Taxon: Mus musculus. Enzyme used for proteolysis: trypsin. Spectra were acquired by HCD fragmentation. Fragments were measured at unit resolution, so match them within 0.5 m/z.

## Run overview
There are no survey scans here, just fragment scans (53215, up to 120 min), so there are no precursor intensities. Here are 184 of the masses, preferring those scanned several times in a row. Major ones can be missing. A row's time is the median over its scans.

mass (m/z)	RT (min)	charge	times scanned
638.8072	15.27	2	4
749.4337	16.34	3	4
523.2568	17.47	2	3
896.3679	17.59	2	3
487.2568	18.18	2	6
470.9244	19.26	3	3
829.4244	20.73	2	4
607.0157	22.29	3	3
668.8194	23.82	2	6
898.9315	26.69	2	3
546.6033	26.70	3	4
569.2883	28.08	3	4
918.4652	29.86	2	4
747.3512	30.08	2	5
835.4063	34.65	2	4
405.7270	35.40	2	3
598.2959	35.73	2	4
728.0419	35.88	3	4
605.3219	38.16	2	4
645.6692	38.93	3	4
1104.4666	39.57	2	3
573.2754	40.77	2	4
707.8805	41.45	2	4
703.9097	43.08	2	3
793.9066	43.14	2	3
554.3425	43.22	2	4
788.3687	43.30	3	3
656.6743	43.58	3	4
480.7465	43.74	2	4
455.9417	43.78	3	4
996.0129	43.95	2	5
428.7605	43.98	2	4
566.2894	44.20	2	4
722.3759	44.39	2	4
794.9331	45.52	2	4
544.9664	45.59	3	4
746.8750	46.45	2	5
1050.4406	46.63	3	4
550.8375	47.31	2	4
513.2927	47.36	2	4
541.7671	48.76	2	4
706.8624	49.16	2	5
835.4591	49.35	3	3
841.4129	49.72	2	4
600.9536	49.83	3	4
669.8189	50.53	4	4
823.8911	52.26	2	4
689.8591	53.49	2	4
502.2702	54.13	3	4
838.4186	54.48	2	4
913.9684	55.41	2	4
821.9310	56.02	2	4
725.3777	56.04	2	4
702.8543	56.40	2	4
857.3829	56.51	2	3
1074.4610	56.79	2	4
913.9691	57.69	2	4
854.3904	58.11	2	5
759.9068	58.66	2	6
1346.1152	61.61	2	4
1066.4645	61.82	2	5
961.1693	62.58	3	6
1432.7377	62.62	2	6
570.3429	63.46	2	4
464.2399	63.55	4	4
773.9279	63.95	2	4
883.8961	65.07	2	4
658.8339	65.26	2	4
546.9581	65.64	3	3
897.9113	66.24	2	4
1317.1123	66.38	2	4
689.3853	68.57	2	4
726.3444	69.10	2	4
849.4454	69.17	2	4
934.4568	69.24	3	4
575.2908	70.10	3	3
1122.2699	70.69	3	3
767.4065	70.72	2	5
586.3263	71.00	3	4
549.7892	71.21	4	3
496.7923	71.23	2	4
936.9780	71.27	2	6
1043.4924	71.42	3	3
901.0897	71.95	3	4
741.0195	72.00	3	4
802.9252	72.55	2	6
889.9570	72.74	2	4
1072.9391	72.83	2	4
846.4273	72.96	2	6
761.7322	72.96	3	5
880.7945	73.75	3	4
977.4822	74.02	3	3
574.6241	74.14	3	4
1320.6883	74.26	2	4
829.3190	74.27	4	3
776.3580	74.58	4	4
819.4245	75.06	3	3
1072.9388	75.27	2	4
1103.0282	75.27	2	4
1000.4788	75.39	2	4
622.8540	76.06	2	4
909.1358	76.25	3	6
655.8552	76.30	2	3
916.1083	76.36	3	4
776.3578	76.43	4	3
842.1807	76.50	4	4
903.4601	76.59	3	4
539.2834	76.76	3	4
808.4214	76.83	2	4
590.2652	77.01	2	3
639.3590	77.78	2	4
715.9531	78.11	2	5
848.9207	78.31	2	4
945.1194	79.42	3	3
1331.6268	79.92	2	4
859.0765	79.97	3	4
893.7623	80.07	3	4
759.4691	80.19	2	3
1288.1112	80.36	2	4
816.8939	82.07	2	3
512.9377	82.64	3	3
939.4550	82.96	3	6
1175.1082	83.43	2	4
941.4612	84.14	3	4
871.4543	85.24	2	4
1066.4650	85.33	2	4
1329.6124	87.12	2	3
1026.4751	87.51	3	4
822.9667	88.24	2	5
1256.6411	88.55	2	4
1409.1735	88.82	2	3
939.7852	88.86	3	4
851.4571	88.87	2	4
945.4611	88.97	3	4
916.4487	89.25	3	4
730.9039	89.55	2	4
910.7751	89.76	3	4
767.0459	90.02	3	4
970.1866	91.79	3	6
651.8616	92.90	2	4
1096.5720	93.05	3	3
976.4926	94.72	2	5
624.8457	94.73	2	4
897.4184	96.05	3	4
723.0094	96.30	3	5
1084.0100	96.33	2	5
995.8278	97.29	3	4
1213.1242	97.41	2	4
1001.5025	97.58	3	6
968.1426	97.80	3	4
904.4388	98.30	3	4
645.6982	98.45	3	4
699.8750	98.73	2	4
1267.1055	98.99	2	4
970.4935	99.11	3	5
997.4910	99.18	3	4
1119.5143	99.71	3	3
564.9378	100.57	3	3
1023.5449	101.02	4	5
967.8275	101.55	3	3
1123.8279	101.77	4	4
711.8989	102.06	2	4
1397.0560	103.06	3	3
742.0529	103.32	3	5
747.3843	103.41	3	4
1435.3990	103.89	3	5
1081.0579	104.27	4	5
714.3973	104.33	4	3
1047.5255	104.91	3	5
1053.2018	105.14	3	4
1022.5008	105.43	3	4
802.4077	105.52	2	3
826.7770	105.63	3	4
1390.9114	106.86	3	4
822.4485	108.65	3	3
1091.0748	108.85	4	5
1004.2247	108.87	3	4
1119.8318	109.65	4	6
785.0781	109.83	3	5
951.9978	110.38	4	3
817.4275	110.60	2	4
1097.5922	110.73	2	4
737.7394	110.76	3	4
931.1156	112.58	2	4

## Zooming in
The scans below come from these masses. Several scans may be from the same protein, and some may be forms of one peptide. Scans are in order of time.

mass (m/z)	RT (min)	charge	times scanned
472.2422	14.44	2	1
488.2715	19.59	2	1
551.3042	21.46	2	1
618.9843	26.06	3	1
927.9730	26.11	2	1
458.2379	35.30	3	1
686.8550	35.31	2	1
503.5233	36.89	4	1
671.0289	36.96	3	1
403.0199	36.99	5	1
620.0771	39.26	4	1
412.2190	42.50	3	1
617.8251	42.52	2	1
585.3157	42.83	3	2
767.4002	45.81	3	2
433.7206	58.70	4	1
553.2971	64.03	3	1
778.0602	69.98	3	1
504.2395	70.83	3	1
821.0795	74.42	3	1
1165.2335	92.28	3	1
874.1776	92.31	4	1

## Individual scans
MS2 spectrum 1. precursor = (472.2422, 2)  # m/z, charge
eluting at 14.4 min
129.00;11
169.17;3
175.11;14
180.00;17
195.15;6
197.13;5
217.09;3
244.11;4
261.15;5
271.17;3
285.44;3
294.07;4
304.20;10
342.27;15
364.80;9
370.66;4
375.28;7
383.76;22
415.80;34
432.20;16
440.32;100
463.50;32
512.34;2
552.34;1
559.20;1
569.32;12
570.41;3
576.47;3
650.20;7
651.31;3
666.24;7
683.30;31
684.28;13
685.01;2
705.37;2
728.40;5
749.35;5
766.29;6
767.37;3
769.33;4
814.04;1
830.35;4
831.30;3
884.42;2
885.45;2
Proposed sequence: IM[Oxidation]NHKER [99%]
Protein: Serine/threonine-protein kinase MRCK alpha (Cdc42bpa, Q3UU96)
Fragment annotation:
129.00;11 none
169.17;3 none
175.11;14 y1
180.00;17 none
195.15;6 none
197.13;5 none
217.09;3 none
244.11;4 b2-NH3
261.15;5 b2
271.17;3 none
285.44;3 none
294.07;4 none
304.20;10 y2
342.27;15 y5^2
364.80;9 none
370.66;4 none
375.28;7 b3
383.76;22 none
415.80;34 y6^2
432.20;16 y3
440.32;100 none
463.50;32 parent-H2O^2
512.34;2 b4
552.34;1 none
559.20;1 none
569.32;12 y4
570.41;3 y4+i
576.47;3 none
650.20;7 none
651.31;3 none
666.24;7 y5-NH3
683.30;31 y5
684.28;13 y5+i
685.01;2 none
705.37;2 none
728.40;5 none
749.35;5 none
766.29;6 none
767.37;3 none
769.33;4 b6
814.04;1 none
830.35;4 y6
831.30;3 none
884.42;2 none
885.45;2 none

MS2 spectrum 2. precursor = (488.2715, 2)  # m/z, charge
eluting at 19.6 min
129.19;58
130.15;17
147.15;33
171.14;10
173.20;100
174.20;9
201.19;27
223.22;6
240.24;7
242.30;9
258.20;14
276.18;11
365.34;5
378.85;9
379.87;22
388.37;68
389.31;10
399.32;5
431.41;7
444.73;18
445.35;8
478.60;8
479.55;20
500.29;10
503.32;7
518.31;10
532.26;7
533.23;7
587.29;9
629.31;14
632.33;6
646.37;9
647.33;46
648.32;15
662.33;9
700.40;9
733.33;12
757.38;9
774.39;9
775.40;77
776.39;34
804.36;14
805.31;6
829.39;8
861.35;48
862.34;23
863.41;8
Proposed sequence: SLKEEIEK [90%]; alternatively SLKEELEK [5%]
I/L variants: identical fragment masses.
Protein: Serine/threonine-protein kinase MRCK alpha (Cdc42bpa, Q3UU96) (or a close relative)
Fragment annotation for the leading candidate:
129.19;58 y1-H2O
130.15;17 none
147.15;33 y1
171.14;10 none
173.20;100 a2
174.20;9 none
201.19;27 b2
223.22;6 none
240.24;7 none
242.30;9 none
258.20;14 y2-H2O
276.18;11 y2
365.34;5 none
378.85;9 none
379.87;22 none
388.37;68 y6^2
389.31;10 none
399.32;5 none
431.41;7 none
444.73;18 y7^2
445.35;8 none
478.60;8 none
479.55;20 parent-H2O^2
500.29;10 y4-H2O
503.32;7 none
518.31;10 y4
532.26;7 none
533.23;7 none
587.29;9 b5
629.31;14 y5-H2O
632.33;6 none
646.37;9 none
647.33;46 y5
648.32;15 y5+i
662.33;9 none
700.40;9 b6
733.33;12 none
757.38;9 y6-H2O
774.39;9 none
775.40;77 y6
776.39;34 y6+i
804.36;14 none
805.31;6 none
829.39;8 b7
861.35;48 none
862.34;23 none
863.41;8 none

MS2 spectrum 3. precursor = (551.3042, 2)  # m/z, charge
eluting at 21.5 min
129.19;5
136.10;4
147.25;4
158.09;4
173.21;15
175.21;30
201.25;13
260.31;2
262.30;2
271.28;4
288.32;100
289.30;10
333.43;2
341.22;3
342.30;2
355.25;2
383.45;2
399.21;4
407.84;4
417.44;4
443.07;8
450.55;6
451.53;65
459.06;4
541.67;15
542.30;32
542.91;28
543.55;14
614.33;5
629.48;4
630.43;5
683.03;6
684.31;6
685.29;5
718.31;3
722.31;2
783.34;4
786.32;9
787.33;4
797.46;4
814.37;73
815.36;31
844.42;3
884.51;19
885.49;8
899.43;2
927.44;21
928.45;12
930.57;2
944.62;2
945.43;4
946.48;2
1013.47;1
Proposed sequence: AESLRQELR [95%]
Protein: Serine/threonine-protein kinase MRCK alpha (Cdc42bpa, Q3UU96)
Fragment annotation:
129.19;5 none
136.10;4 none
147.25;4 none
158.09;4 y1-NH3
173.21;15 a2
175.21;30 y1
201.25;13 b2
260.31;2 a3
262.30;2 none
271.28;4 y2-NH3
288.32;100 y2
289.30;10 none
333.43;2 none
341.22;3 none
342.30;2 none
355.25;2 none
383.45;2 none
399.21;4 none
407.84;4 none
417.44;4 y3
443.07;8 none
450.55;6 none
451.53;65 y7^2
459.06;4 none
541.67;15 none
542.30;32 parent-H2O^2
542.91;28 none
543.55;14 none
614.33;5 none
629.48;4 none
630.43;5 none
683.03;6 none
684.31;6 y5-NH3
685.29;5 none
718.31;3 none
722.31;2 none
783.34;4 none
786.32;9 none
787.33;4 none
797.46;4 none
814.37;73 y6 or b7
815.36;31 none
844.42;3 none
884.51;19 y7-NH3
885.49;8 y7-NH3+i
899.43;2 none
927.44;21 b8
928.45;12 b8+i
930.57;2 none
944.62;2 none
945.43;4 none
946.48;2 none
1013.47;1 y8-NH3

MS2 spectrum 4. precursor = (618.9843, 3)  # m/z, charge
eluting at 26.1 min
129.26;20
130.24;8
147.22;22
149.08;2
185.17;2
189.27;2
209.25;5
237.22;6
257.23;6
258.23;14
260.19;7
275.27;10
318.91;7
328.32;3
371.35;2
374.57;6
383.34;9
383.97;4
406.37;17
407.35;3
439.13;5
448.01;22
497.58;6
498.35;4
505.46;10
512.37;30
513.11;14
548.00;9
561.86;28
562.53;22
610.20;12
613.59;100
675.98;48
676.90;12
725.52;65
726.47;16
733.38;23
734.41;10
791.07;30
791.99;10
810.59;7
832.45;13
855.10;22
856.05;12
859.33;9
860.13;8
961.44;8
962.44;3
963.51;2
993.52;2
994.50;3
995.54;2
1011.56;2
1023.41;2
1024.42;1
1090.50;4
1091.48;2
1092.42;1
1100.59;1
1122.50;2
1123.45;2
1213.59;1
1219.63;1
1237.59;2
Proposed sequence: HVRDKEEEVDLVMQK [99%]
Protein: Serine/threonine-protein kinase MRCK alpha (Cdc42bpa, Q3UU96)
Fragment annotation:
129.26;20 y1-H2O
130.24;8 none
147.22;22 y1
149.08;2 none
185.17;2 none
189.27;2 none
209.25;5 a2
237.22;6 b2
257.23;6 y2-H2O
258.23;14 y2-NH3
260.19;7 none
275.27;10 y2
318.91;7 b5^2
328.32;3 none
371.35;2 none
374.57;6 none
383.34;9 b6^2
383.97;4 none
406.37;17 y3
407.35;3 y3+i
439.13;5 none
448.01;22 b7^2
497.58;6 none
498.35;4 none
505.46;10 y4
512.37;30 b8^2
513.11;14 none
548.00;9 none
561.86;28 b9^2
562.53;22 none
610.20;12 y10^2 or b10-H2O^2
613.59;100 none
675.98;48 b11^2
676.90;12 none
725.52;65 b12^2
726.47;16 none
733.38;23 y6
734.41;10 y6+i
791.07;30 b13^2
791.99;10 none
810.59;7 none
832.45;13 y7
855.10;22 b14^2
856.05;12 none
859.33;9 y14^2
860.13;8 none
961.44;8 y8
962.44;3 y8+i
963.51;2 none
993.52;2 none
994.50;3 none
995.54;2 none
1011.56;2 none
1023.41;2 b8
1024.42;1 b8+i
1090.50;4 y9
1091.48;2 y9+i
1092.42;1 none
1100.59;1 none
1122.50;2 none
1123.45;2 none
1213.59;1 none
1219.63;1 none
1237.59;2 b10

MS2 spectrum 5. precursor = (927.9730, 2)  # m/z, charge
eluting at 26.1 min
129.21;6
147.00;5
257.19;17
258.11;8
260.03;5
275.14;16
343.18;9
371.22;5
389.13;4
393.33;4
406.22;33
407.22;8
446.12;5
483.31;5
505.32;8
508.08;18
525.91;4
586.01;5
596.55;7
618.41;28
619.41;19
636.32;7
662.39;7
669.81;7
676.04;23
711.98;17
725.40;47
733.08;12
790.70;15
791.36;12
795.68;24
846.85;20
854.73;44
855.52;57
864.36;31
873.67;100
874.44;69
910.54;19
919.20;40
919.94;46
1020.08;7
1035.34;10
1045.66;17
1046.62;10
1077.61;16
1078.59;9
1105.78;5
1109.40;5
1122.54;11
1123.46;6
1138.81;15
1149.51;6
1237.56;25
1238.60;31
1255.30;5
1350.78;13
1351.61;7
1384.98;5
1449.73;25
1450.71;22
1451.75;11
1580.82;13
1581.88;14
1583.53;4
The same neutral mass as scan 4, at another charge and at about the same time. Recurring here: scan 4's b10, b11^2, b12^2, y1, y2, y3 and y4.
Proposed sequence: HVRDKEEEVDLVMQK [99%]
Protein: Serine/threonine-protein kinase MRCK alpha (Cdc42bpa, Q3UU96)
Fragment annotation:
129.21;6 none
147.00;5 y1
257.19;17 y2-H2O
258.11;8 none
260.03;5 none
275.14;16 y2
343.18;9 none
371.22;5 none
389.13;4 y3-NH3
393.33;4 b3
406.22;33 y3
407.22;8 y3+i
446.12;5 none
483.31;5 none
505.32;8 y4
508.08;18 b4
525.91;4 none
586.01;5 none
596.55;7 none
618.41;28 y5 or b5-H2O
619.41;19 none
636.32;7 b5
662.39;7 none
669.81;7 none
676.04;23 b11^2
711.98;17 none
725.40;47 b12^2
733.08;12 none
790.70;15 none
791.36;12 none
795.68;24 none
846.85;20 none
854.73;44 none
855.52;57 none
864.36;31 none
873.67;100 none
874.44;69 none
910.54;19 none
919.20;40 parent-H2O^2
919.94;46 parent-NH3^2
1020.08;7 none
1035.34;10 none
1045.66;17 none
1046.62;10 none
1077.61;16 none
1078.59;9 none
1105.78;5 none
1109.40;5 none
1122.54;11 b9
1123.46;6 b9+i
1138.81;15 none
1149.51;6 none
1237.56;25 b10
1238.60;31 none
1255.30;5 none
1350.78;13 b11
1351.61;7 b11+i
1384.98;5 none
1449.73;25 b12
1450.71;22 b12+i
1451.75;11 none
1580.82;13 b13
1581.88;14 b13+i
1583.53;4 none

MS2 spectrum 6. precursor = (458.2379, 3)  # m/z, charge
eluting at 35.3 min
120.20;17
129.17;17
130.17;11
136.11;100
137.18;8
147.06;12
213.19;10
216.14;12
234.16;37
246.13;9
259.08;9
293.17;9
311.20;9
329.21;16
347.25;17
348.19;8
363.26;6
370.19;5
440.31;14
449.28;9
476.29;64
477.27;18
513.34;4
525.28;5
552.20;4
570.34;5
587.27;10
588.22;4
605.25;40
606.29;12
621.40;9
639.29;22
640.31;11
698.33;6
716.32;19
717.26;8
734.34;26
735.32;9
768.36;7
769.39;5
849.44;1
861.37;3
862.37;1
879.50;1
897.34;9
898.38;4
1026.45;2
Proposed sequence: KSIFYEEEISK [99%]
Protein: Serine/threonine-protein kinase MRCK alpha (Cdc42bpa, Q3UU96)
Fragment annotation:
120.20;17 F immonium
129.17;17 y1-H2O
130.17;11 none
136.11;100 Y immonium
137.18;8 none
147.06;12 y1
213.19;10 none
216.14;12 b2
234.16;37 y2
246.13;9 none
259.08;9 none
293.17;9 none
311.20;9 b3-H2O or b5-H2O^2
329.21;16 b3
347.25;17 y3
348.19;8 none
363.26;6 none
370.19;5 none
440.31;14 b7-H2O^2 or y7-H2O^2
449.28;9 y7^2 or b7^2
476.29;64 y4 or b4
477.27;18 none
513.34;4 none
525.28;5 none
552.20;4 none
570.34;5 none
587.27;10 y5-H2O
588.22;4 y5-H2O+i
605.25;40 y5
606.29;12 y5+i
621.40;9 none
639.29;22 b5
640.31;11 b5+i
698.33;6 none
716.32;19 y6-H2O
717.26;8 y6-H2O+i
734.34;26 y6
735.32;9 y6+i
768.36;7 b6
769.39;5 none
849.44;1 none
861.37;3 none
862.37;1 none
879.50;1 none
897.34;9 y7 or b7
898.38;4 none
1026.45;2 b8

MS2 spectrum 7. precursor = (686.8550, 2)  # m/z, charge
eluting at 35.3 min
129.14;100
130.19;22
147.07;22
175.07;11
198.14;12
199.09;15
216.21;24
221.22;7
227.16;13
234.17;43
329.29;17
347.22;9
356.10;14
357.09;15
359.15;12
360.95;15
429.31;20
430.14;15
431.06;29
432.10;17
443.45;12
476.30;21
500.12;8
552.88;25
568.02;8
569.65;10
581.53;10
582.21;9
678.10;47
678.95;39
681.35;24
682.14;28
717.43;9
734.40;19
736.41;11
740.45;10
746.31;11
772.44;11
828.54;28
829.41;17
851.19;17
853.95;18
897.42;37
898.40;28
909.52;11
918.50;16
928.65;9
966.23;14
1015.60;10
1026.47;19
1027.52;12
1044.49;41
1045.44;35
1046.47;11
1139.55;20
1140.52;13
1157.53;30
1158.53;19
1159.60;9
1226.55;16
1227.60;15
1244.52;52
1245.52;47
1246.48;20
The same neutral mass as scan 6, in a different charge state and at about the same time. Shared peaks include that scan's b2, b3, b8, y1, y2, y3 and y6.
Proposed sequence: KSIFYEEEISK [99%]
Protein: Serine/threonine-protein kinase MRCK alpha (Cdc42bpa, Q3UU96)
Fragment annotation:
129.14;100 y1-H2O
130.19;22 none
147.07;22 y1
175.07;11 none
198.14;12 b2-H2O
199.09;15 b2-NH3
216.21;24 b2
221.22;7 none
227.16;13 none
234.17;43 y2
329.29;17 b3
347.22;9 y3
356.10;14 none
357.09;15 none
359.15;12 none
360.95;15 none
429.31;20 none
430.14;15 none
431.06;29 none
432.10;17 none
443.45;12 none
476.30;21 y4 or b4
500.12;8 none
552.88;25 none
568.02;8 none
569.65;10 none
581.53;10 none
582.21;9 none
678.10;47 parent-H2O^2
678.95;39 none
681.35;24 none
682.14;28 none
717.43;9 none
734.40;19 y6
736.41;11 none
740.45;10 none
746.31;11 none
772.44;11 none
828.54;28 none
829.41;17 none
851.19;17 none
853.95;18 none
897.42;37 y7
898.40;28 none
909.52;11 none
918.50;16 none
928.65;9 none
966.23;14 none
1015.60;10 none
1026.47;19 b8
1027.52;12 b8+i
1044.49;41 y8
1045.44;35 none
1046.47;11 none
1139.55;20 b9
1140.52;13 none
1157.53;30 y9
1158.53;19 y9+i
1159.60;9 none
1226.55;16 b10
1227.60;15 none
1244.52;52 y10
1245.52;47 y10+i
1246.48;20 none

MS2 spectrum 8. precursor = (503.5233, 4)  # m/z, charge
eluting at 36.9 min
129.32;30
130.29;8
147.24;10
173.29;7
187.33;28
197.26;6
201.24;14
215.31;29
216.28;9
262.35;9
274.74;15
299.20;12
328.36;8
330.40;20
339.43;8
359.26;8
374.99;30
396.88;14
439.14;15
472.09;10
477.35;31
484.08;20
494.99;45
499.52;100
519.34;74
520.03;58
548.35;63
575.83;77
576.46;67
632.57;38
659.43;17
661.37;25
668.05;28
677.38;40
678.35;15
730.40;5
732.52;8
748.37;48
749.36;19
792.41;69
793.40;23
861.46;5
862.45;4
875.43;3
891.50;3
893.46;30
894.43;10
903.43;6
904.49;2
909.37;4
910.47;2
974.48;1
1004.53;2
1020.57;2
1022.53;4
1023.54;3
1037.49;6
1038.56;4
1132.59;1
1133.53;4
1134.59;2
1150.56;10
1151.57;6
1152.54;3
Proposed sequence: KELEVHTEALIAEASKDK [99%]
Protein: Serine/threonine-protein kinase MRCK alpha (Cdc42bpa, Q3UU96)
Fragment annotation:
129.32;30 none
130.29;8 none
147.24;10 y1
173.29;7 none
187.33;28 none
197.26;6 none
201.24;14 none
215.31;29 none
216.28;9 none
262.35;9 y2
274.74;15 y5^2
299.20;12 none
328.36;8 none
330.40;20 none
339.43;8 y6^2
359.26;8 none
374.99;30 y7^2
396.88;14 none
439.14;15 none
472.09;10 none
477.35;31 y4
484.08;20 b8^2
494.99;45 none
499.52;100 none
519.34;74 b9^2
520.03;58 none
548.35;63 y5
575.83;77 b10^2
576.46;67 none
632.57;38 b11^2
659.43;17 none
661.37;25 none
668.05;28 b12^2
677.38;40 y6
678.35;15 y6+i
730.40;5 y7-H2O
732.52;8 b13^2
748.37;48 y7
749.36;19 y7+i
792.41;69 none
793.40;23 none
861.46;5 y8
862.45;4 y8+i
875.43;3 b16^2
891.50;3 none
893.46;30 none
894.43;10 none
903.43;6 none
904.49;2 none
909.37;4 none
910.47;2 none
974.48;1 y9
1004.53;2 none
1020.57;2 b9-NH3
1022.53;4 none
1023.54;3 none
1037.49;6 b9
1038.56;4 b9+i
1132.59;1 b10-H2O
1133.53;4 b10-NH3
1134.59;2 b10-NH3+i
1150.56;10 b10
1151.57;6 b10+i
1152.54;3 none

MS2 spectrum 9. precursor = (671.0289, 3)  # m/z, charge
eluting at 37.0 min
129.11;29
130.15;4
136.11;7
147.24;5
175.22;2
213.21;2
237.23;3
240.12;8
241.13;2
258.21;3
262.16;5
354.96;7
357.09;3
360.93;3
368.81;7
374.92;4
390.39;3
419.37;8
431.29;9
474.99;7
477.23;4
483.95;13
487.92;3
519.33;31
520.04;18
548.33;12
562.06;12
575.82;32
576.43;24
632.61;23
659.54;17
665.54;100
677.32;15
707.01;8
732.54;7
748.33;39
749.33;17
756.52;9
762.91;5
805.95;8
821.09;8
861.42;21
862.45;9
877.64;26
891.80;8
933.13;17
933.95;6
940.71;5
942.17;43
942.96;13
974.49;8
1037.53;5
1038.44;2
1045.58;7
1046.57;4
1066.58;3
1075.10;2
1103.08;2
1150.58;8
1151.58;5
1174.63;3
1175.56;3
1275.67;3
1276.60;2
Same neutral mass as scan 8, in a different charge state and at about the same time. The peaks in common include that scan's b13^2, y2, y4, y5, y6, y7, y8 and y9.
Proposed sequence: KELEVHTEALIAEASKDK [99%]
Protein: Serine/threonine-protein kinase MRCK alpha (Cdc42bpa, Q3UU96)
Fragment annotation:
129.11;29 y1-H2O
130.15;4 none
136.11;7 none
147.24;5 none
175.22;2 none
213.21;2 none
237.23;3 none
240.12;8 b2-H2O
241.13;2 none
258.21;3 b2
262.16;5 y2
354.96;7 none
357.09;3 none
360.93;3 none
368.81;7 b6^2
374.92;4 none
390.39;3 none
419.37;8 b7^2
431.29;9 y8^2
474.99;7 none
477.23;4 y4
483.95;13 b8^2
487.92;3 y9^2
519.33;31 b9^2
520.04;18 none
548.33;12 y5
562.06;12 none
575.82;32 b10^2
576.43;24 none
632.61;23 b11^2
659.54;17 none
665.54;100 none
677.32;15 y6
707.01;8 y13^2
732.54;7 b13^2
748.33;39 y7
749.33;17 y7+i
756.52;9 y14^2
762.91;5 none
805.95;8 none
821.09;8 y15^2
861.42;21 y8
862.45;9 y8+i
877.64;26 y16^2
891.80;8 none
933.13;17 b17^2 or y17-H2O^2
933.95;6 none
940.71;5 none
942.17;43 y17^2
942.96;13 none
974.49;8 y9
1037.53;5 b9
1038.44;2 b9+i
1045.58;7 y10
1046.57;4 y10+i
1066.58;3 none
1075.10;2 none
1103.08;2 none
1150.58;8 b10
1151.58;5 b10+i
1174.63;3 y11
1175.56;3 y11+i
1275.67;3 y12
1276.60;2 y12+i

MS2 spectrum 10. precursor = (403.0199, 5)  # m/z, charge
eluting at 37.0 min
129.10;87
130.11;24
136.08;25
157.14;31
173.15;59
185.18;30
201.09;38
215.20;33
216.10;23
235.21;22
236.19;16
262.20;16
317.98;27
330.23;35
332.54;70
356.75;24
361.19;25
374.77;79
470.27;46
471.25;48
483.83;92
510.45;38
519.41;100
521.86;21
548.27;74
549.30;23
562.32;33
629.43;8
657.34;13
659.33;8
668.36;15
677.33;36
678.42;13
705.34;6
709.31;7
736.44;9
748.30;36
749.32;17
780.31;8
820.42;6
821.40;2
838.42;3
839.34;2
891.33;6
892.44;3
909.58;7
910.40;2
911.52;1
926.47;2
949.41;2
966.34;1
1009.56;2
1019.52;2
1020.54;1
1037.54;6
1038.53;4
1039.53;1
The same neutral mass as scan 8, in a different charge state and at about the same time. Shared peaks include scan 8's b9, b9^2, b12^2, y2, y5, y6, y7 and y7^2.
Proposed sequence: KELEVHTEALIAEASKDK [99%]
Protein: Serine/threonine-protein kinase MRCK alpha (Cdc42bpa, Q3UU96)
Fragment annotation:
129.10;87 y1-H2O
130.11;24 none
136.08;25 none
157.14;31 none
173.15;59 none
185.18;30 none
201.09;38 none
215.20;33 none
216.10;23 none
235.21;22 none
236.19;16 none
262.20;16 y2
317.98;27 none
330.23;35 none
332.54;70 none
356.75;24 none
361.19;25 none
374.77;79 y7^2
470.27;46 none
471.25;48 none
483.83;92 b8^2
510.45;38 b9-H2O^2
519.41;100 b9^2
521.86;21 none
548.27;74 y5
549.30;23 y5+i
562.32;33 none
629.43;8 y12-H2O^2
657.34;13 none
659.33;8 none
668.36;15 b12^2
677.33;36 y6
678.42;13 y6+i
705.34;6 none
709.31;7 none
736.44;9 b6
748.30;36 y7
749.32;17 y7+i
780.31;8 none
820.42;6 b7-NH3
821.40;2 b7-NH3+i
838.42;3 none
839.34;2 none
891.33;6 none
892.44;3 none
909.58;7 none
910.40;2 none
911.52;1 none
926.47;2 none
949.41;2 none
966.34;1 none
1009.56;2 none
1019.52;2 none
1020.54;1 none
1037.54;6 b9
1038.53;4 b9+i
1039.53;1 none

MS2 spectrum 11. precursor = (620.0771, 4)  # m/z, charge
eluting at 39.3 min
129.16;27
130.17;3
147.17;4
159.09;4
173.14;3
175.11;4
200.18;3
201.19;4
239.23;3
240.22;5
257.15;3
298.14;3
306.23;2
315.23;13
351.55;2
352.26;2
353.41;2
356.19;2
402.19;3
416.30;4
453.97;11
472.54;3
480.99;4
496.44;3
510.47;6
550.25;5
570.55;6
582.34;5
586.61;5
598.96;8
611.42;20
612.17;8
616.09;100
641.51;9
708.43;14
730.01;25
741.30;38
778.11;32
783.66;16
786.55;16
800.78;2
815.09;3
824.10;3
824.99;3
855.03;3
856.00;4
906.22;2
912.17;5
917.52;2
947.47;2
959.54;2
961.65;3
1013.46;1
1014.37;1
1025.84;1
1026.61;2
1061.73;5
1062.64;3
Proposed sequence: KQVAEVNHLEQQLEEANSVRR [99%]
Protein: Serine/threonine-protein kinase MRCK alpha (Cdc42bpa, Q3UU96)
Fragment annotation:
129.16;27 b2^2
130.17;3 none
147.17;4 none
159.09;4 none
173.14;3 none
175.11;4 y1
200.18;3 none
201.19;4 none
239.23;3 b2-H2O
240.22;5 b2-NH3
257.15;3 b2
298.14;3 none
306.23;2 none
315.23;13 none
351.55;2 none
352.26;2 none
353.41;2 none
356.19;2 b3
402.19;3 none
416.30;4 y7^2
453.97;11 b8^2
472.54;3 none
480.99;4 none
496.44;3 none
510.47;6 b9^2
550.25;5 none
570.55;6 none
582.34;5 none
586.61;5 none
598.96;8 none
611.42;20 none
612.17;8 none
616.09;100 none
641.51;9 y16^3
708.43;14 y18^3
730.01;25 y12^2
741.30;38 y19^3
778.11;32 none
783.66;16 y20^3
786.55;16 y13^2
800.78;2 none
815.09;3 none
824.10;3 b14^2
824.99;3 none
855.03;3 y14^2
856.00;4 none
906.22;2 none
912.17;5 y15^2
917.52;2 none
947.47;2 none
959.54;2 none
961.65;3 y16^2
1013.46;1 none
1014.37;1 none
1025.84;1 none
1026.61;2 none
1061.73;5 y18^2
1062.64;3 none

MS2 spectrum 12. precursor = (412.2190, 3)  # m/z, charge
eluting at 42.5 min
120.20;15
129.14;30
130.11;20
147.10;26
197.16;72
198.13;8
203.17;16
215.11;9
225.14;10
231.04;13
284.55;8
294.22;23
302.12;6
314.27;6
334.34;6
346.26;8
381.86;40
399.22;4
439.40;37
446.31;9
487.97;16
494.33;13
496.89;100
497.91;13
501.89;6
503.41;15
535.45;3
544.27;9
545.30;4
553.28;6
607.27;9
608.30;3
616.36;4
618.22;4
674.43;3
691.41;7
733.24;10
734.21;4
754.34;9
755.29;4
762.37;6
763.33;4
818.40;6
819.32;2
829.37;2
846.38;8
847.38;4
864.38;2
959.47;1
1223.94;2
Proposed sequence: ELDDAFRQIK [99%]
Protein: Serine/threonine-protein kinase MRCK alpha (Cdc42bpa, Q3UU96)
Fragment annotation:
120.20;15 F immonium
129.14;30 y1-H2O
130.11;20 none
147.10;26 y1
197.16;72 none
198.13;8 none
203.17;16 none
215.11;9 a2
225.14;10 b2-H2O
231.04;13 none
284.55;8 none
294.22;23 none
302.12;6 none
314.27;6 none
334.34;6 none
346.26;8 y5^2 or b6^2
381.86;40 y6^2
399.22;4 none
439.40;37 y7^2
446.31;9 none
487.97;16 y8-H2O^2 or b8^2
494.33;13 none
496.89;100 y8^2
497.91;13 none
501.89;6 none
503.41;15 none
535.45;3 none
544.27;9 y4 or b5
545.30;4 none
553.28;6 y9^2
607.27;9 none
608.30;3 none
616.36;4 none
618.22;4 none
674.43;3 y5-NH3
691.41;7 none
733.24;10 none
734.21;4 none
754.34;9 none
755.29;4 none
762.37;6 y6
763.33;4 y6+i
818.40;6 none
819.32;2 none
829.37;2 b7-H2O
846.38;8 none
847.38;4 none
864.38;2 none
959.47;1 none
1223.94;2 none

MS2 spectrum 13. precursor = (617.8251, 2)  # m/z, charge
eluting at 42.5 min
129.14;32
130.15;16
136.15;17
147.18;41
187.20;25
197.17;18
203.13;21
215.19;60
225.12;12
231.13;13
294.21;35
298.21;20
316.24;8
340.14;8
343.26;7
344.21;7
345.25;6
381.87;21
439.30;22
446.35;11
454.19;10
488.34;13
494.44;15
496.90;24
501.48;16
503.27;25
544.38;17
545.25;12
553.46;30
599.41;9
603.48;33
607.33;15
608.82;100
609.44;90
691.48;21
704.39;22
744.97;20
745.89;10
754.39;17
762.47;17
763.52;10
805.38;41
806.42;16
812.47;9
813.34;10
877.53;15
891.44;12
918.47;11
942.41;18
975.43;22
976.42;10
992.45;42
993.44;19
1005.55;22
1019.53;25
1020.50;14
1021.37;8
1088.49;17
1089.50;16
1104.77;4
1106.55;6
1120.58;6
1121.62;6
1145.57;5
Same neutral mass as scan 12, in a different charge state and at about the same time. Shared peaks include scan 12's y1, y6, y6^2, y7^2, y8^2 and y9^2.
Proposed sequence: ELDDAFRQIK [99%]
Protein: Serine/threonine-protein kinase MRCK alpha (Cdc42bpa, Q3UU96)
Fragment annotation:
129.14;32 y1-H2O
130.15;16 none
136.15;17 none
147.18;41 y1
187.20;25 none
197.17;18 none
203.13;21 none
215.19;60 a2
225.12;12 b2-H2O
231.13;13 none
294.21;35 none
298.21;20 none
316.24;8 none
340.14;8 b3-H2O
343.26;7 none
344.21;7 none
345.25;6 none
381.87;21 y6^2
439.30;22 y7^2
446.35;11 none
454.19;10 none
488.34;13 none
494.44;15 none
496.90;24 y8^2
501.48;16 none
503.27;25 none
544.38;17 y4 or b5
545.25;12 none
553.46;30 y9^2
599.41;9 none
603.48;33 none
607.33;15 none
608.82;100 parent-H2O^2
609.44;90 none
691.48;21 y5 or b6
704.39;22 none
744.97;20 none
745.89;10 none
754.39;17 none
762.47;17 y6
763.52;10 y6+i
805.38;41 none
806.42;16 none
812.47;9 none
813.34;10 none
877.53;15 y7
891.44;12 none
918.47;11 none
942.41;18 none
975.43;22 b8
976.42;10 b8+i
992.45;42 y8
993.44;19 y8+i
1005.55;22 none
1019.53;25 none
1020.50;14 none
1021.37;8 none
1088.49;17 b9
1089.50;16 none
1104.77;4 none
1106.55;6 none
1120.58;6 none
1121.62;6 none
1145.57;5 none

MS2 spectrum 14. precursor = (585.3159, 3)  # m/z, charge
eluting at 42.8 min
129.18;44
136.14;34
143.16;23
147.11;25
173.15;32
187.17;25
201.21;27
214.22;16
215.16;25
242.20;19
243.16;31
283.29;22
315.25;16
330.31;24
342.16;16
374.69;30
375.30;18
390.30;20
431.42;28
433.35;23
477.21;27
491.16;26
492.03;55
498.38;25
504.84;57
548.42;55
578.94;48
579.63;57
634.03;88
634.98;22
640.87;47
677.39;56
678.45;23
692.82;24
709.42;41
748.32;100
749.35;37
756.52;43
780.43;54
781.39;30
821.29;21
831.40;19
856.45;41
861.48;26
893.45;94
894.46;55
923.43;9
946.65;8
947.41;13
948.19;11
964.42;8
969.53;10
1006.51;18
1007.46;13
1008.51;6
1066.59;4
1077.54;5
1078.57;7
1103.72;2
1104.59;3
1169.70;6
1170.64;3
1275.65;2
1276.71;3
Compared with scan 10, the neutral mass is about 257.14 Da lighter. The peaks in common include that scan's y5, y6, y7 and y7^2. Moved by the same mass: that scan's b9 to 780.43 (b7 here).
Proposed sequence: LEVHTEALIAEASKDK [99%]
Protein: Serine/threonine-protein kinase MRCK alpha (Cdc42bpa, Q3UU96)
Fragment annotation:
129.18;44 y1-H2O
136.14;34 none
143.16;23 none
147.11;25 y1
173.15;32 none
187.17;25 none
201.21;27 none
214.22;16 none
215.16;25 a2
242.20;19 none
243.16;31 b2
283.29;22 none
315.25;16 none
330.31;24 none
342.16;16 b3
374.69;30 y7^2
375.30;18 none
390.30;20 y3
431.42;28 y8^2
433.35;23 none
477.21;27 y4
491.16;26 none
492.03;55 none
498.38;25 b14^3
504.84;57 y14^3
548.42;55 y5
578.94;48 none
579.63;57 parent-H2O^3
634.03;88 none
634.98;22 none
640.87;47 none
677.39;56 y6
678.45;23 y6+i
692.82;24 none
709.42;41 b6
748.32;100 y7
749.35;37 y7+i
756.52;43 y14^2
780.43;54 b7
781.39;30 b7+i
821.29;21 y15^2
831.40;19 none
856.45;41 none
861.48;26 y8
893.45;94 b8
894.46;55 b8+i
923.43;9 none
946.65;8 none
947.41;13 none
948.19;11 none
964.42;8 none
969.53;10 none
1006.51;18 b9
1007.46;13 b9+i
1008.51;6 none
1066.59;4 none
1077.54;5 b10
1078.57;7 none
1103.72;2 none
1104.59;3 none
1169.70;6 none
1170.64;3 none
1275.65;2 y12
1276.71;3 none

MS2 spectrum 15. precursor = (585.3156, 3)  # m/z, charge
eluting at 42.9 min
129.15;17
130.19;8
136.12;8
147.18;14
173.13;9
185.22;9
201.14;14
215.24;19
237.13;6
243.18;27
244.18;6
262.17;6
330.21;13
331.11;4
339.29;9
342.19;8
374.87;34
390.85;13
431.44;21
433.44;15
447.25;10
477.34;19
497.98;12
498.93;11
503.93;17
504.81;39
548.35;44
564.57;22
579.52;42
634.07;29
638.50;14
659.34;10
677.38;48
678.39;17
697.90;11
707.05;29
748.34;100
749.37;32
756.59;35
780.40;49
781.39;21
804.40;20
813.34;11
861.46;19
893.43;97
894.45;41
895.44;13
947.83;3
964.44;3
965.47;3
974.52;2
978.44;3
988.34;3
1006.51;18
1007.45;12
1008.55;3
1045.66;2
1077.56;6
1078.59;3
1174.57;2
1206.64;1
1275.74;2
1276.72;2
The same precursor as scan 14 and at about the same time. The peaks in common include scan 14's y6, y7, y7^2, y8, y8^2, y12, y14^2 and y14^3.
Proposed sequence: LEVHTEALIAEASKDK [99%]
Protein: Serine/threonine-protein kinase MRCK alpha (Cdc42bpa, Q3UU96)
Fragment annotation:
129.15;17 y1-H2O
130.19;8 none
136.12;8 none
147.18;14 y1
173.13;9 none
185.22;9 none
201.14;14 none
215.24;19 a2
237.13;6 none
243.18;27 b2
244.18;6 none
262.17;6 y2
330.21;13 none
331.11;4 none
339.29;9 y6^2
342.19;8 b3
374.87;34 y7^2
390.85;13 b7^2
431.44;21 y8^2
433.44;15 none
447.25;10 b8^2
477.34;19 y4
497.98;12 none
498.93;11 none
503.93;17 b9^2
504.81;39 y14^3
548.35;44 y5
564.57;22 none
579.52;42 parent-H2O^3
634.07;29 none
638.50;14 y12^2
659.34;10 y6-H2O
677.38;48 y6
678.39;17 y6+i
697.90;11 y13-H2O^2
707.05;29 y13^2
748.34;100 y7
749.37;32 y7+i
756.59;35 y14^2
780.40;49 b7
781.39;21 b7+i
804.40;20 b15^2
813.34;11 none
861.46;19 y8
893.43;97 b8
894.45;41 b8+i
895.44;13 none
947.83;3 none
964.44;3 none
965.47;3 none
974.52;2 y9
978.44;3 none
988.34;3 none
1006.51;18 b9
1007.45;12 b9+i
1008.55;3 none
1045.66;2 y10
1077.56;6 b10
1078.59;3 b10+i
1174.57;2 y11
1206.64;1 b11
1275.74;2 y12
1276.72;2 y12+i

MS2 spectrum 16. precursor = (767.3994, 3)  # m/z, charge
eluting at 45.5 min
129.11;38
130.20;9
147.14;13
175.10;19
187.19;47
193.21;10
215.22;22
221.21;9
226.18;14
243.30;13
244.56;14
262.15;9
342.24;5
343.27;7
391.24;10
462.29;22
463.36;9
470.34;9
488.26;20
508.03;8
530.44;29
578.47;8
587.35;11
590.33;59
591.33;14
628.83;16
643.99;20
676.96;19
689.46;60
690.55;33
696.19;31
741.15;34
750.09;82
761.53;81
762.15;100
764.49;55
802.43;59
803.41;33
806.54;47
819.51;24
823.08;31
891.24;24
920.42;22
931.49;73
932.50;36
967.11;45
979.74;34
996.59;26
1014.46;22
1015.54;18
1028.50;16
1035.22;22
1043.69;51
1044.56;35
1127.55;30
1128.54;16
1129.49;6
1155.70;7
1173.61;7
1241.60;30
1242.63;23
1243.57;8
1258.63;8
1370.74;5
Proposed sequence: TLQQEREELNKELVQASER [99%]
Protein: Serine/threonine-protein kinase MRCK alpha (Cdc42bpa, Q3UU96)
Fragment annotation:
129.11;38 none
130.20;9 none
147.14;13 none
175.10;19 y1
187.19;47 a2
193.21;10 none
215.22;22 b2
221.21;9 none
226.18;14 none
243.30;13 none
244.56;14 none
262.15;9 none
342.24;5 none
343.27;7 b3
391.24;10 y3
462.29;22 y4
463.36;9 y4+i
470.34;9 none
488.26;20 none
508.03;8 b8^2
530.44;29 y9^2
578.47;8 y10-H2O^2
587.35;11 y10^2
590.33;59 y5
591.33;14 y5+i
628.83;16 none
643.99;20 y11^2
676.96;19 none
689.46;60 y6
690.55;33 y6+i
696.19;31 y17^3
741.15;34 none
750.09;82 b12^2
761.53;81 parent-H2O^3
762.15;100 none
764.49;55 none
802.43;59 y7
803.41;33 y7+i
806.54;47 b13^2
819.51;24 none
823.08;31 none
891.24;24 none
920.42;22 b15^2
931.49;73 y8
932.50;36 y8+i
967.11;45 none
979.74;34 y16^2
996.59;26 none
1014.46;22 b8
1015.54;18 none
1028.50;16 none
1035.22;22 none
1043.69;51 y17^2
1044.56;35 none
1127.55;30 b9
1128.54;16 b9+i
1129.49;6 none
1155.70;7 y10-H2O
1173.61;7 y10
1241.60;30 b10
1242.63;23 b10+i
1243.57;8 none
1258.63;8 none
1370.74;5 none

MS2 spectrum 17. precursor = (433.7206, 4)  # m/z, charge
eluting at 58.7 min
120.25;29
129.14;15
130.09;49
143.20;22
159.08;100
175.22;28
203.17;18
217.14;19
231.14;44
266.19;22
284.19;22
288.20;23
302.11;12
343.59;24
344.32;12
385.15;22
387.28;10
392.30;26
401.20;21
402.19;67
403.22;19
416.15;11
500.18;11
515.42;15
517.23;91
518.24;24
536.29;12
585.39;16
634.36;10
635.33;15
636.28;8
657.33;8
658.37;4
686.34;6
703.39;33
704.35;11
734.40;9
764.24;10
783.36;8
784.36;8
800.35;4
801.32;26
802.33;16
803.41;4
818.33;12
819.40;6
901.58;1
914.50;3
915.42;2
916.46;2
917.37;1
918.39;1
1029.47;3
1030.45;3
Proposed sequence: KHPFFSGIDWDNIR [99%]
Protein: Serine/threonine-protein kinase MRCK alpha (Cdc42bpa, Q3UU96)
Fragment annotation:
120.25;29 none
129.14;15 none
130.09;49 none
143.20;22 none
159.08;100 W immonium
175.22;28 y1
203.17;18 none
217.14;19 none
231.14;44 none
266.19;22 b2
284.19;22 none
288.20;23 y2
302.11;12 none
343.59;24 none
344.32;12 none
385.15;22 y3-NH3
387.28;10 none
392.30;26 b7-H2O^2
401.20;21 b7^2
402.19;67 y3
403.22;19 y3+i
416.15;11 none
500.18;11 y4-NH3
515.42;15 b9^2
517.23;91 y4
518.24;24 y4+i
536.29;12 none
585.39;16 none
634.36;10 none
635.33;15 none
636.28;8 none
657.33;8 b5
658.37;4 b5+i
686.34;6 y5-NH3
703.39;33 y5
704.35;11 y5+i
734.40;9 none
764.24;10 none
783.36;8 b7-H2O
784.36;8 none
800.35;4 y6-H2O
801.32;26 b7 or y6-NH3
802.33;16 none
803.41;4 none
818.33;12 y6
819.40;6 y6+i
901.58;1 none
914.50;3 b8
915.42;2 b8+i
916.46;2 none
917.37;1 none
918.39;1 none
1029.47;3 b9
1030.45;3 none

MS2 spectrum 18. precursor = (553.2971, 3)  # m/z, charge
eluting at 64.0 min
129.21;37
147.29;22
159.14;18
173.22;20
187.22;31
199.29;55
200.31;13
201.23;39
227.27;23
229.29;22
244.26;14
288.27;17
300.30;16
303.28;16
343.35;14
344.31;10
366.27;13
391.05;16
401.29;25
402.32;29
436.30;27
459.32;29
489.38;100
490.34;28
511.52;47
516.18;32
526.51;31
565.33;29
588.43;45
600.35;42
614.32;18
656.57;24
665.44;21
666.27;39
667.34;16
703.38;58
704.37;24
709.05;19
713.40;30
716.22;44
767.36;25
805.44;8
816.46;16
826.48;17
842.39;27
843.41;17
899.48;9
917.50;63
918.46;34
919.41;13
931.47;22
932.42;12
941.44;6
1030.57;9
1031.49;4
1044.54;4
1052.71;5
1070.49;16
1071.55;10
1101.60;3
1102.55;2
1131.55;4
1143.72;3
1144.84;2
Proposed sequence: VTAGPTSLDLDVSVQR [99%]
Protein: Serine/threonine-protein kinase MRCK alpha (Cdc42bpa, Q3UU96)
Fragment annotation:
129.21;37 none
147.29;22 none
159.14;18 none
173.22;20 a2
187.22;31 none
199.29;55 none
200.31;13 none
201.23;39 b2
227.27;23 none
229.29;22 none
244.26;14 a3
288.27;17 none
300.30;16 none
303.28;16 y2
343.35;14 none
344.31;10 none
366.27;13 none
391.05;16 none
401.29;25 none
402.32;29 y3
436.30;27 none
459.32;29 none
489.38;100 y4
490.34;28 y4+i
511.52;47 none
516.18;32 none
526.51;31 none
565.33;29 none
588.43;45 y5
600.35;42 none
614.32;18 b7
656.57;24 y12-H2O^2
665.44;21 y12^2
666.27;39 none
667.34;16 none
703.38;58 y6
704.37;24 y6+i
709.05;19 none
713.40;30 none
716.22;44 none
767.36;25 none
805.44;8 none
816.46;16 y7
826.48;17 none
842.39;27 b9
843.41;17 b9+i
899.48;9 none
917.50;63 none
918.46;34 none
919.41;13 none
931.47;22 y8
932.42;12 y8+i
941.44;6 none
1030.57;9 none
1031.49;4 none
1044.54;4 y9
1052.71;5 b11-H2O
1070.49;16 b11
1071.55;10 b11+i
1101.60;3 none
1102.55;2 none
1131.55;4 y10
1143.72;3 none
1144.84;2 none

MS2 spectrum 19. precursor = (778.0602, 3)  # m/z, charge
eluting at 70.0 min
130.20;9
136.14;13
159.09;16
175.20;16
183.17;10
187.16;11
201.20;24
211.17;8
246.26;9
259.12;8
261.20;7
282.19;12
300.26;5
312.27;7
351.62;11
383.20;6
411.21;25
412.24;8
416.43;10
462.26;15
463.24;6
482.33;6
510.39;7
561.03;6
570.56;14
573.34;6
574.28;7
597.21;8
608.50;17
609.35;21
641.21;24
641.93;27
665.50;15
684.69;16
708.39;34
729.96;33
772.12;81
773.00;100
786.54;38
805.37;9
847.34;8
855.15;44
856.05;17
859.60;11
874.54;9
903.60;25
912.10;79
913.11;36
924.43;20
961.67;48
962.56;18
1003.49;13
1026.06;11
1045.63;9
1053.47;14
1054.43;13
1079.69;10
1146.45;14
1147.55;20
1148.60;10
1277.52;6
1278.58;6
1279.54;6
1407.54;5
Relative to scan 11, the neutral mass is about 145.12 Da lighter. Recurring here: that scan's y1, y7^2, y12^2, y13^2, y14^2, y15^2, y16^2 and y18^3. Moved by the same mass: that scan's b3 to 211.17 (b2 here).
Proposed sequence: [Gln->pyro-Glu]-QVAEVNHLEQQLEEANSVRR [99%]
Protein: Serine/threonine-protein kinase MRCK alpha (Cdc42bpa, Q3UU96)
Fragment annotation:
130.20;9 none
136.14;13 none
159.09;16 none
175.20;16 y1
183.17;10 a2
187.16;11 none
201.20;24 none
211.17;8 b2
246.26;9 none
259.12;8 y4^2
261.20;7 none
282.19;12 b3
300.26;5 none
312.27;7 none
351.62;11 y6^2
383.20;6 a4
411.21;25 b4
412.24;8 none
416.43;10 y7^2
462.26;15 none
463.24;6 none
482.33;6 a5
510.39;7 b5
561.03;6 none
570.56;14 y14^3
573.34;6 none
574.28;7 none
597.21;8 none
608.50;17 y15^3
609.35;21 none
641.21;24 none
641.93;27 none
665.50;15 y11^2
684.69;16 y17^3
708.39;34 y18^3
729.96;33 y12^2
772.12;81 parent-H2O^3
773.00;100 none
786.54;38 y13^2
805.37;9 none
847.34;8 none
855.15;44 y14^2
856.05;17 none
859.60;11 none
874.54;9 b8
903.60;25 none
912.10;79 y15^2
913.11;36 none
924.43;20 none
961.67;48 y16^2
962.56;18 none
1003.49;13 b9
1026.06;11 y17^2
1045.63;9 none
1053.47;14 none
1054.43;13 none
1079.69;10 b19^2
1146.45;14 none
1147.55;20 none
1148.60;10 none
1277.52;6 none
1278.58;6 none
1279.54;6 none
1407.54;5 none

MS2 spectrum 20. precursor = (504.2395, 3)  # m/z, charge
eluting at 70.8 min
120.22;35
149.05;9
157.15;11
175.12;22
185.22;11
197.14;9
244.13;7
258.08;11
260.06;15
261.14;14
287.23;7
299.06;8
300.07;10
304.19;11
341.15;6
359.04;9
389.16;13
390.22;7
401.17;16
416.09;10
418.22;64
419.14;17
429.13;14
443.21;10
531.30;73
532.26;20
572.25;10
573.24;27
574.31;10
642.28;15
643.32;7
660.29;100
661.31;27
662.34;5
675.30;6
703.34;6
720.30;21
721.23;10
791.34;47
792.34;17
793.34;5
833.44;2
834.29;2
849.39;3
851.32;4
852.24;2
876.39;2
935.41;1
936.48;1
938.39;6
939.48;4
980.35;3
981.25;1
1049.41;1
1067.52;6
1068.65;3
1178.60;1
Proposed sequence: LAMQEFMEINER [99%]
Protein: Serine/threonine-protein kinase MRCK alpha (Cdc42bpa, Q3UU96)
Fragment annotation:
120.22;35 F immonium
149.05;9 none
157.15;11 a2 or y1-H2O
175.12;22 y1
185.22;11 b2
197.14;9 none
244.13;7 none
258.08;11 none
260.06;15 none
261.14;14 none
287.23;7 none
299.06;8 none
300.07;10 none
304.19;11 y2
341.15;6 none
359.04;9 none
389.16;13 none
390.22;7 none
401.17;16 y3-NH3
416.09;10 none
418.22;64 y3
419.14;17 y3+i
429.13;14 none
443.21;10 none
531.30;73 y4
532.26;20 y4+i
572.25;10 none
573.24;27 b5
574.31;10 b5+i
642.28;15 y5-H2O
643.32;7 none
660.29;100 y5
661.31;27 y5+i
662.34;5 none
675.30;6 none
703.34;6 b6-NH3
720.30;21 b6
721.23;10 b6+i
791.34;47 y6
792.34;17 y6+i
793.34;5 none
833.44;2 none
834.29;2 b7-NH3
849.39;3 none
851.32;4 b7
852.24;2 b7+i
876.39;2 none
935.41;1 none
936.48;1 none
938.39;6 y7
939.48;4 y7+i
980.35;3 b8
981.25;1 b8+i
1049.41;1 none
1067.52;6 y8
1068.65;3 y8+i
1178.60;1 none

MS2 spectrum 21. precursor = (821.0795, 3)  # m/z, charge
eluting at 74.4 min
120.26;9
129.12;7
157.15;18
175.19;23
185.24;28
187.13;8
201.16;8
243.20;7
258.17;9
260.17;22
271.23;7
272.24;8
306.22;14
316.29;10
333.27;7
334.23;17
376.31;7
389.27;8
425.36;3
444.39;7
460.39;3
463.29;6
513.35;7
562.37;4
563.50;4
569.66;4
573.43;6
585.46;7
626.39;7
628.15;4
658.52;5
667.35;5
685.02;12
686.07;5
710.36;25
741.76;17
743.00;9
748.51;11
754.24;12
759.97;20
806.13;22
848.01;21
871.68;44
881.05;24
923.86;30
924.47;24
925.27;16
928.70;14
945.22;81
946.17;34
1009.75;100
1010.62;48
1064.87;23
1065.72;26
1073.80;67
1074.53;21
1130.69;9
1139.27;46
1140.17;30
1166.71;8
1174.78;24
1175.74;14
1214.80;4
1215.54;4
Proposed sequence: LAMQEFMEINERLTELHTQK [99%]
Protein: Serine/threonine-protein kinase MRCK alpha (Cdc42bpa, Q3UU96)
Fragment annotation:
120.26;9 F immonium
129.12;7 y1-H2O
157.15;18 a2
175.19;23 none
185.24;28 b2
187.13;8 none
201.16;8 none
243.20;7 none
258.17;9 y2-NH3
260.17;22 none
271.23;7 none
272.24;8 none
306.22;14 none
316.29;10 b3
333.27;7 none
334.23;17 none
376.31;7 y3
389.27;8 none
425.36;3 none
444.39;7 b4
460.39;3 none
463.29;6 none
513.35;7 y4
562.37;4 none
563.50;4 y9^2
569.66;4 none
573.43;6 b5
585.46;7 none
626.39;7 y5
628.15;4 y10^2
658.52;5 none
667.35;5 none
685.02;12 y11^2
686.07;5 none
710.36;25 none
741.76;17 y12^2
743.00;9 none
748.51;11 none
754.24;12 none
759.97;20 y18^3
806.13;22 y13^2
848.01;21 none
871.68;44 y14^2
881.05;24 none
923.86;30 none
924.47;24 none
925.27;16 none
928.70;14 none
945.22;81 y15^2
946.17;34 none
1009.75;100 y16^2
1010.62;48 none
1064.87;23 none
1065.72;26 none
1073.80;67 y17^2
1074.53;21 none
1130.69;9 none
1139.27;46 y18^2
1140.17;30 none
1166.71;8 none
1174.78;24 y19^2
1175.74;14 none
1214.80;4 none
1215.54;4 none

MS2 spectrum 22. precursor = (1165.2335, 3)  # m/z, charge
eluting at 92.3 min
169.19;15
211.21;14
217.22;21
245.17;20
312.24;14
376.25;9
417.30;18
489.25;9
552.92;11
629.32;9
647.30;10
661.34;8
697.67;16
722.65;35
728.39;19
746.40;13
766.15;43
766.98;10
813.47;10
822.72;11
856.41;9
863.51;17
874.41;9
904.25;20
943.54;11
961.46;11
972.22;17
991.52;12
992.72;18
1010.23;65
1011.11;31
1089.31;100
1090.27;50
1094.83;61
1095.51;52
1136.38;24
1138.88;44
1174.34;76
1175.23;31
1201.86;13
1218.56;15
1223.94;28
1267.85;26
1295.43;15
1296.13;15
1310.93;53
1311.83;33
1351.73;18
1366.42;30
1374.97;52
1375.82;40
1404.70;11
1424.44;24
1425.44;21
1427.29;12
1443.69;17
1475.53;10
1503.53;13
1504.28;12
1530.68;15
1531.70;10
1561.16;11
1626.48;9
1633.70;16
Proposed sequence: LMEDGTVQSSVAVGTPDYISPEILQAMEDGKGR [99%]
Protein: Serine/threonine-protein kinase MRCK alpha (Cdc42bpa, Q3UU96)
Fragment annotation:
169.19;15 none
211.21;14 none
217.22;21 a2
245.17;20 b2
312.24;14 none
376.25;9 none
417.30;18 y4
489.25;9 b4
552.92;11 y10^2
629.32;9 b6-H2O
647.30;10 b6
661.34;8 y6
697.67;16 none
722.65;35 y13^2
728.39;19 b7-H2O
746.40;13 b7
766.15;43 y14^2
766.98;10 none
813.47;10 none
822.72;11 y15^2
856.41;9 b8-H2O
863.51;17 y8
874.41;9 b8
904.25;20 y16^2
943.54;11 b9-H2O
961.46;11 b9 or y17^2
972.22;17 none
991.52;12 y9
992.72;18 none
1010.23;65 y18^2
1011.11;31 none
1089.31;100 y20^2
1090.27;50 none
1094.83;61 none
1095.51;52 none
1136.38;24 none
1138.88;44 y21^2 or b22^2
1174.34;76 y22^2
1175.23;31 none
1201.86;13 none
1218.56;15 b12
1223.94;28 y23^2
1267.85;26 none
1295.43;15 none
1296.13;15 none
1310.93;53 y25^2
1311.83;33 none
1351.73;18 b26^2
1366.42;30 none
1374.97;52 y26^2
1375.82;40 none
1404.70;11 none
1424.44;24 y27^2
1425.44;21 none
1427.29;12 none
1443.69;17 y13
1475.53;10 none
1503.53;13 y29^2
1504.28;12 none
1530.68;15 y14
1531.70;10 y14+i
1561.16;11 y30^2
1626.48;9 none
1633.70;16 none

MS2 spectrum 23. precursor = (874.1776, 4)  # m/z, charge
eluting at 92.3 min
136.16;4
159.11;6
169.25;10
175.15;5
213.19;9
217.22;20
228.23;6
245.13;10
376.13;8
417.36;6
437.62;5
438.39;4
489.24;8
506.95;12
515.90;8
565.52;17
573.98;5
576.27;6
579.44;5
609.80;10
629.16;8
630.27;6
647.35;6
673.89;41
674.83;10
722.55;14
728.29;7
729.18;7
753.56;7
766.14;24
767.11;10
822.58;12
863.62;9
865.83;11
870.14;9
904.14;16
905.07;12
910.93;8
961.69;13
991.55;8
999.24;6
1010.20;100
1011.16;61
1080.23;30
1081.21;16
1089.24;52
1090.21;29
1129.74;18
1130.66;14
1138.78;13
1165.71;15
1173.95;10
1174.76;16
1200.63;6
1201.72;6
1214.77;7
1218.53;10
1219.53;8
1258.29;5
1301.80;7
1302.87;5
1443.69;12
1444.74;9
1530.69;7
The same neutral mass as scan 22, in a different charge state and at about the same time. Recurring here: that scan's y13^2, y14, y14^2, y15^2, y16^2, y18^2, y20^2 and y22^2.
Proposed sequence: LMEDGTVQSSVAVGTPDYISPEILQAMEDGKGR [99%]
Protein: Serine/threonine-protein kinase MRCK alpha (Cdc42bpa, Q3UU96)
Fragment annotation:
136.16;4 Y immonium
159.11;6 none
169.25;10 none
175.15;5 y1
213.19;9 none
217.22;20 a2
228.23;6 none
245.13;10 b2
376.13;8 none
417.36;6 y4
437.62;5 none
438.39;4 none
489.24;8 b4
506.95;12 none
515.90;8 none
565.52;17 none
573.98;5 none
576.27;6 none
579.44;5 none
609.80;10 b12^2 or y11^2
629.16;8 b6-H2O
630.27;6 none
647.35;6 b6
673.89;41 y18^3 or y12^2
674.83;10 none
722.55;14 y13^2
728.29;7 b7-H2O
729.18;7 none
753.56;7 none
766.14;24 y14^2
767.11;10 none
822.58;12 y15^2
863.62;9 y8
865.83;11 none
870.14;9 none
904.14;16 y16^2
905.07;12 none
910.93;8 none
961.69;13 y17^2
991.55;8 y9
999.24;6 none
1010.20;100 y18^2
1011.16;61 none
1080.23;30 y20-H2O^2
1081.21;16 none
1089.24;52 y20^2
1090.21;29 none
1129.74;18 none
1130.66;14 none
1138.78;13 y21^2
1165.71;15 none
1173.95;10 y22^2
1174.76;16 none
1200.63;6 none
1201.72;6 none
1214.77;7 y23-H2O^2
1218.53;10 b12
1219.53;8 b12+i
1258.29;5 y24-H2O^2
1301.80;7 y25-H2O^2
1302.87;5 none
1443.69;12 y13
1444.74;9 y13+i
1530.69;7 y14

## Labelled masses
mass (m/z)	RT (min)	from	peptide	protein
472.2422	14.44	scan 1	IM[Oxidation]NHKER	Cdc42bpa
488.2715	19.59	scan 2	SLKEEIEK	Cdc42bpa (or a close relative)
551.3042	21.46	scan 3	AESLRQELR	Cdc42bpa
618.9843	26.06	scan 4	HVRDKEEEVDLVMQK	Cdc42bpa
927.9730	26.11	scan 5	HVRDKEEEVDLVMQK	Cdc42bpa
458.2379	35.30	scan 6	KSIFYEEEISK	Cdc42bpa
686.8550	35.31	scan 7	KSIFYEEEISK	Cdc42bpa
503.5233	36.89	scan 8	KELEVHTEALIAEASKDK	Cdc42bpa
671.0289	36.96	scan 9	KELEVHTEALIAEASKDK	Cdc42bpa
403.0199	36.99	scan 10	KELEVHTEALIAEASKDK	Cdc42bpa
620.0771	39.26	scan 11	KQVAEVNHLEQQLEEANSVRR	Cdc42bpa
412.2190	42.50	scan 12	ELDDAFRQIK	Cdc42bpa
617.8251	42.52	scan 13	ELDDAFRQIK	Cdc42bpa
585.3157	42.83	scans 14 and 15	LEVHTEALIAEASKDK	Cdc42bpa
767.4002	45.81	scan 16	TLQQEREELNKELVQASER	Cdc42bpa
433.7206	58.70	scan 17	KHPFFSGIDWDNIR	Cdc42bpa
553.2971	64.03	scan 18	VTAGPTSLDLDVSVQR	Cdc42bpa
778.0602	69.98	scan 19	[Gln->pyro-Glu]-QVAEVNHLEQQLEEANSVRR	Cdc42bpa
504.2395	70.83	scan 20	LAMQEFMEINER	Cdc42bpa
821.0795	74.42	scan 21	LAMQEFMEINERLTELHTQK	Cdc42bpa
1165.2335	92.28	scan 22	LMEDGTVQSSVAVGTPDYISPEILQAMEDGKGR	Cdc42bpa
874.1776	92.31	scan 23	LMEDGTVQSSVAVGTPDYISPEILQAMEDGKGR	Cdc42bpa

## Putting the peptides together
- Scans 1, 2, 3, 4, 5, 6, 7, 8, 9, 10, 11, 12, 13, 14, 15, 16, 17, 18, 19, 20, 21, 22 and 23: 16 peptides of Serine/threonine-protein kinase MRCK alpha (Cdc42bpa, Q3UU96). These scans cover residues 226-258, 294-300, 339-352, 418-433, 491-498, 501-531, 539-557, 574-593, 599-622, 629-646 and 696-706 of its 1719 residues. 1 of the peptides could also come from a close relative.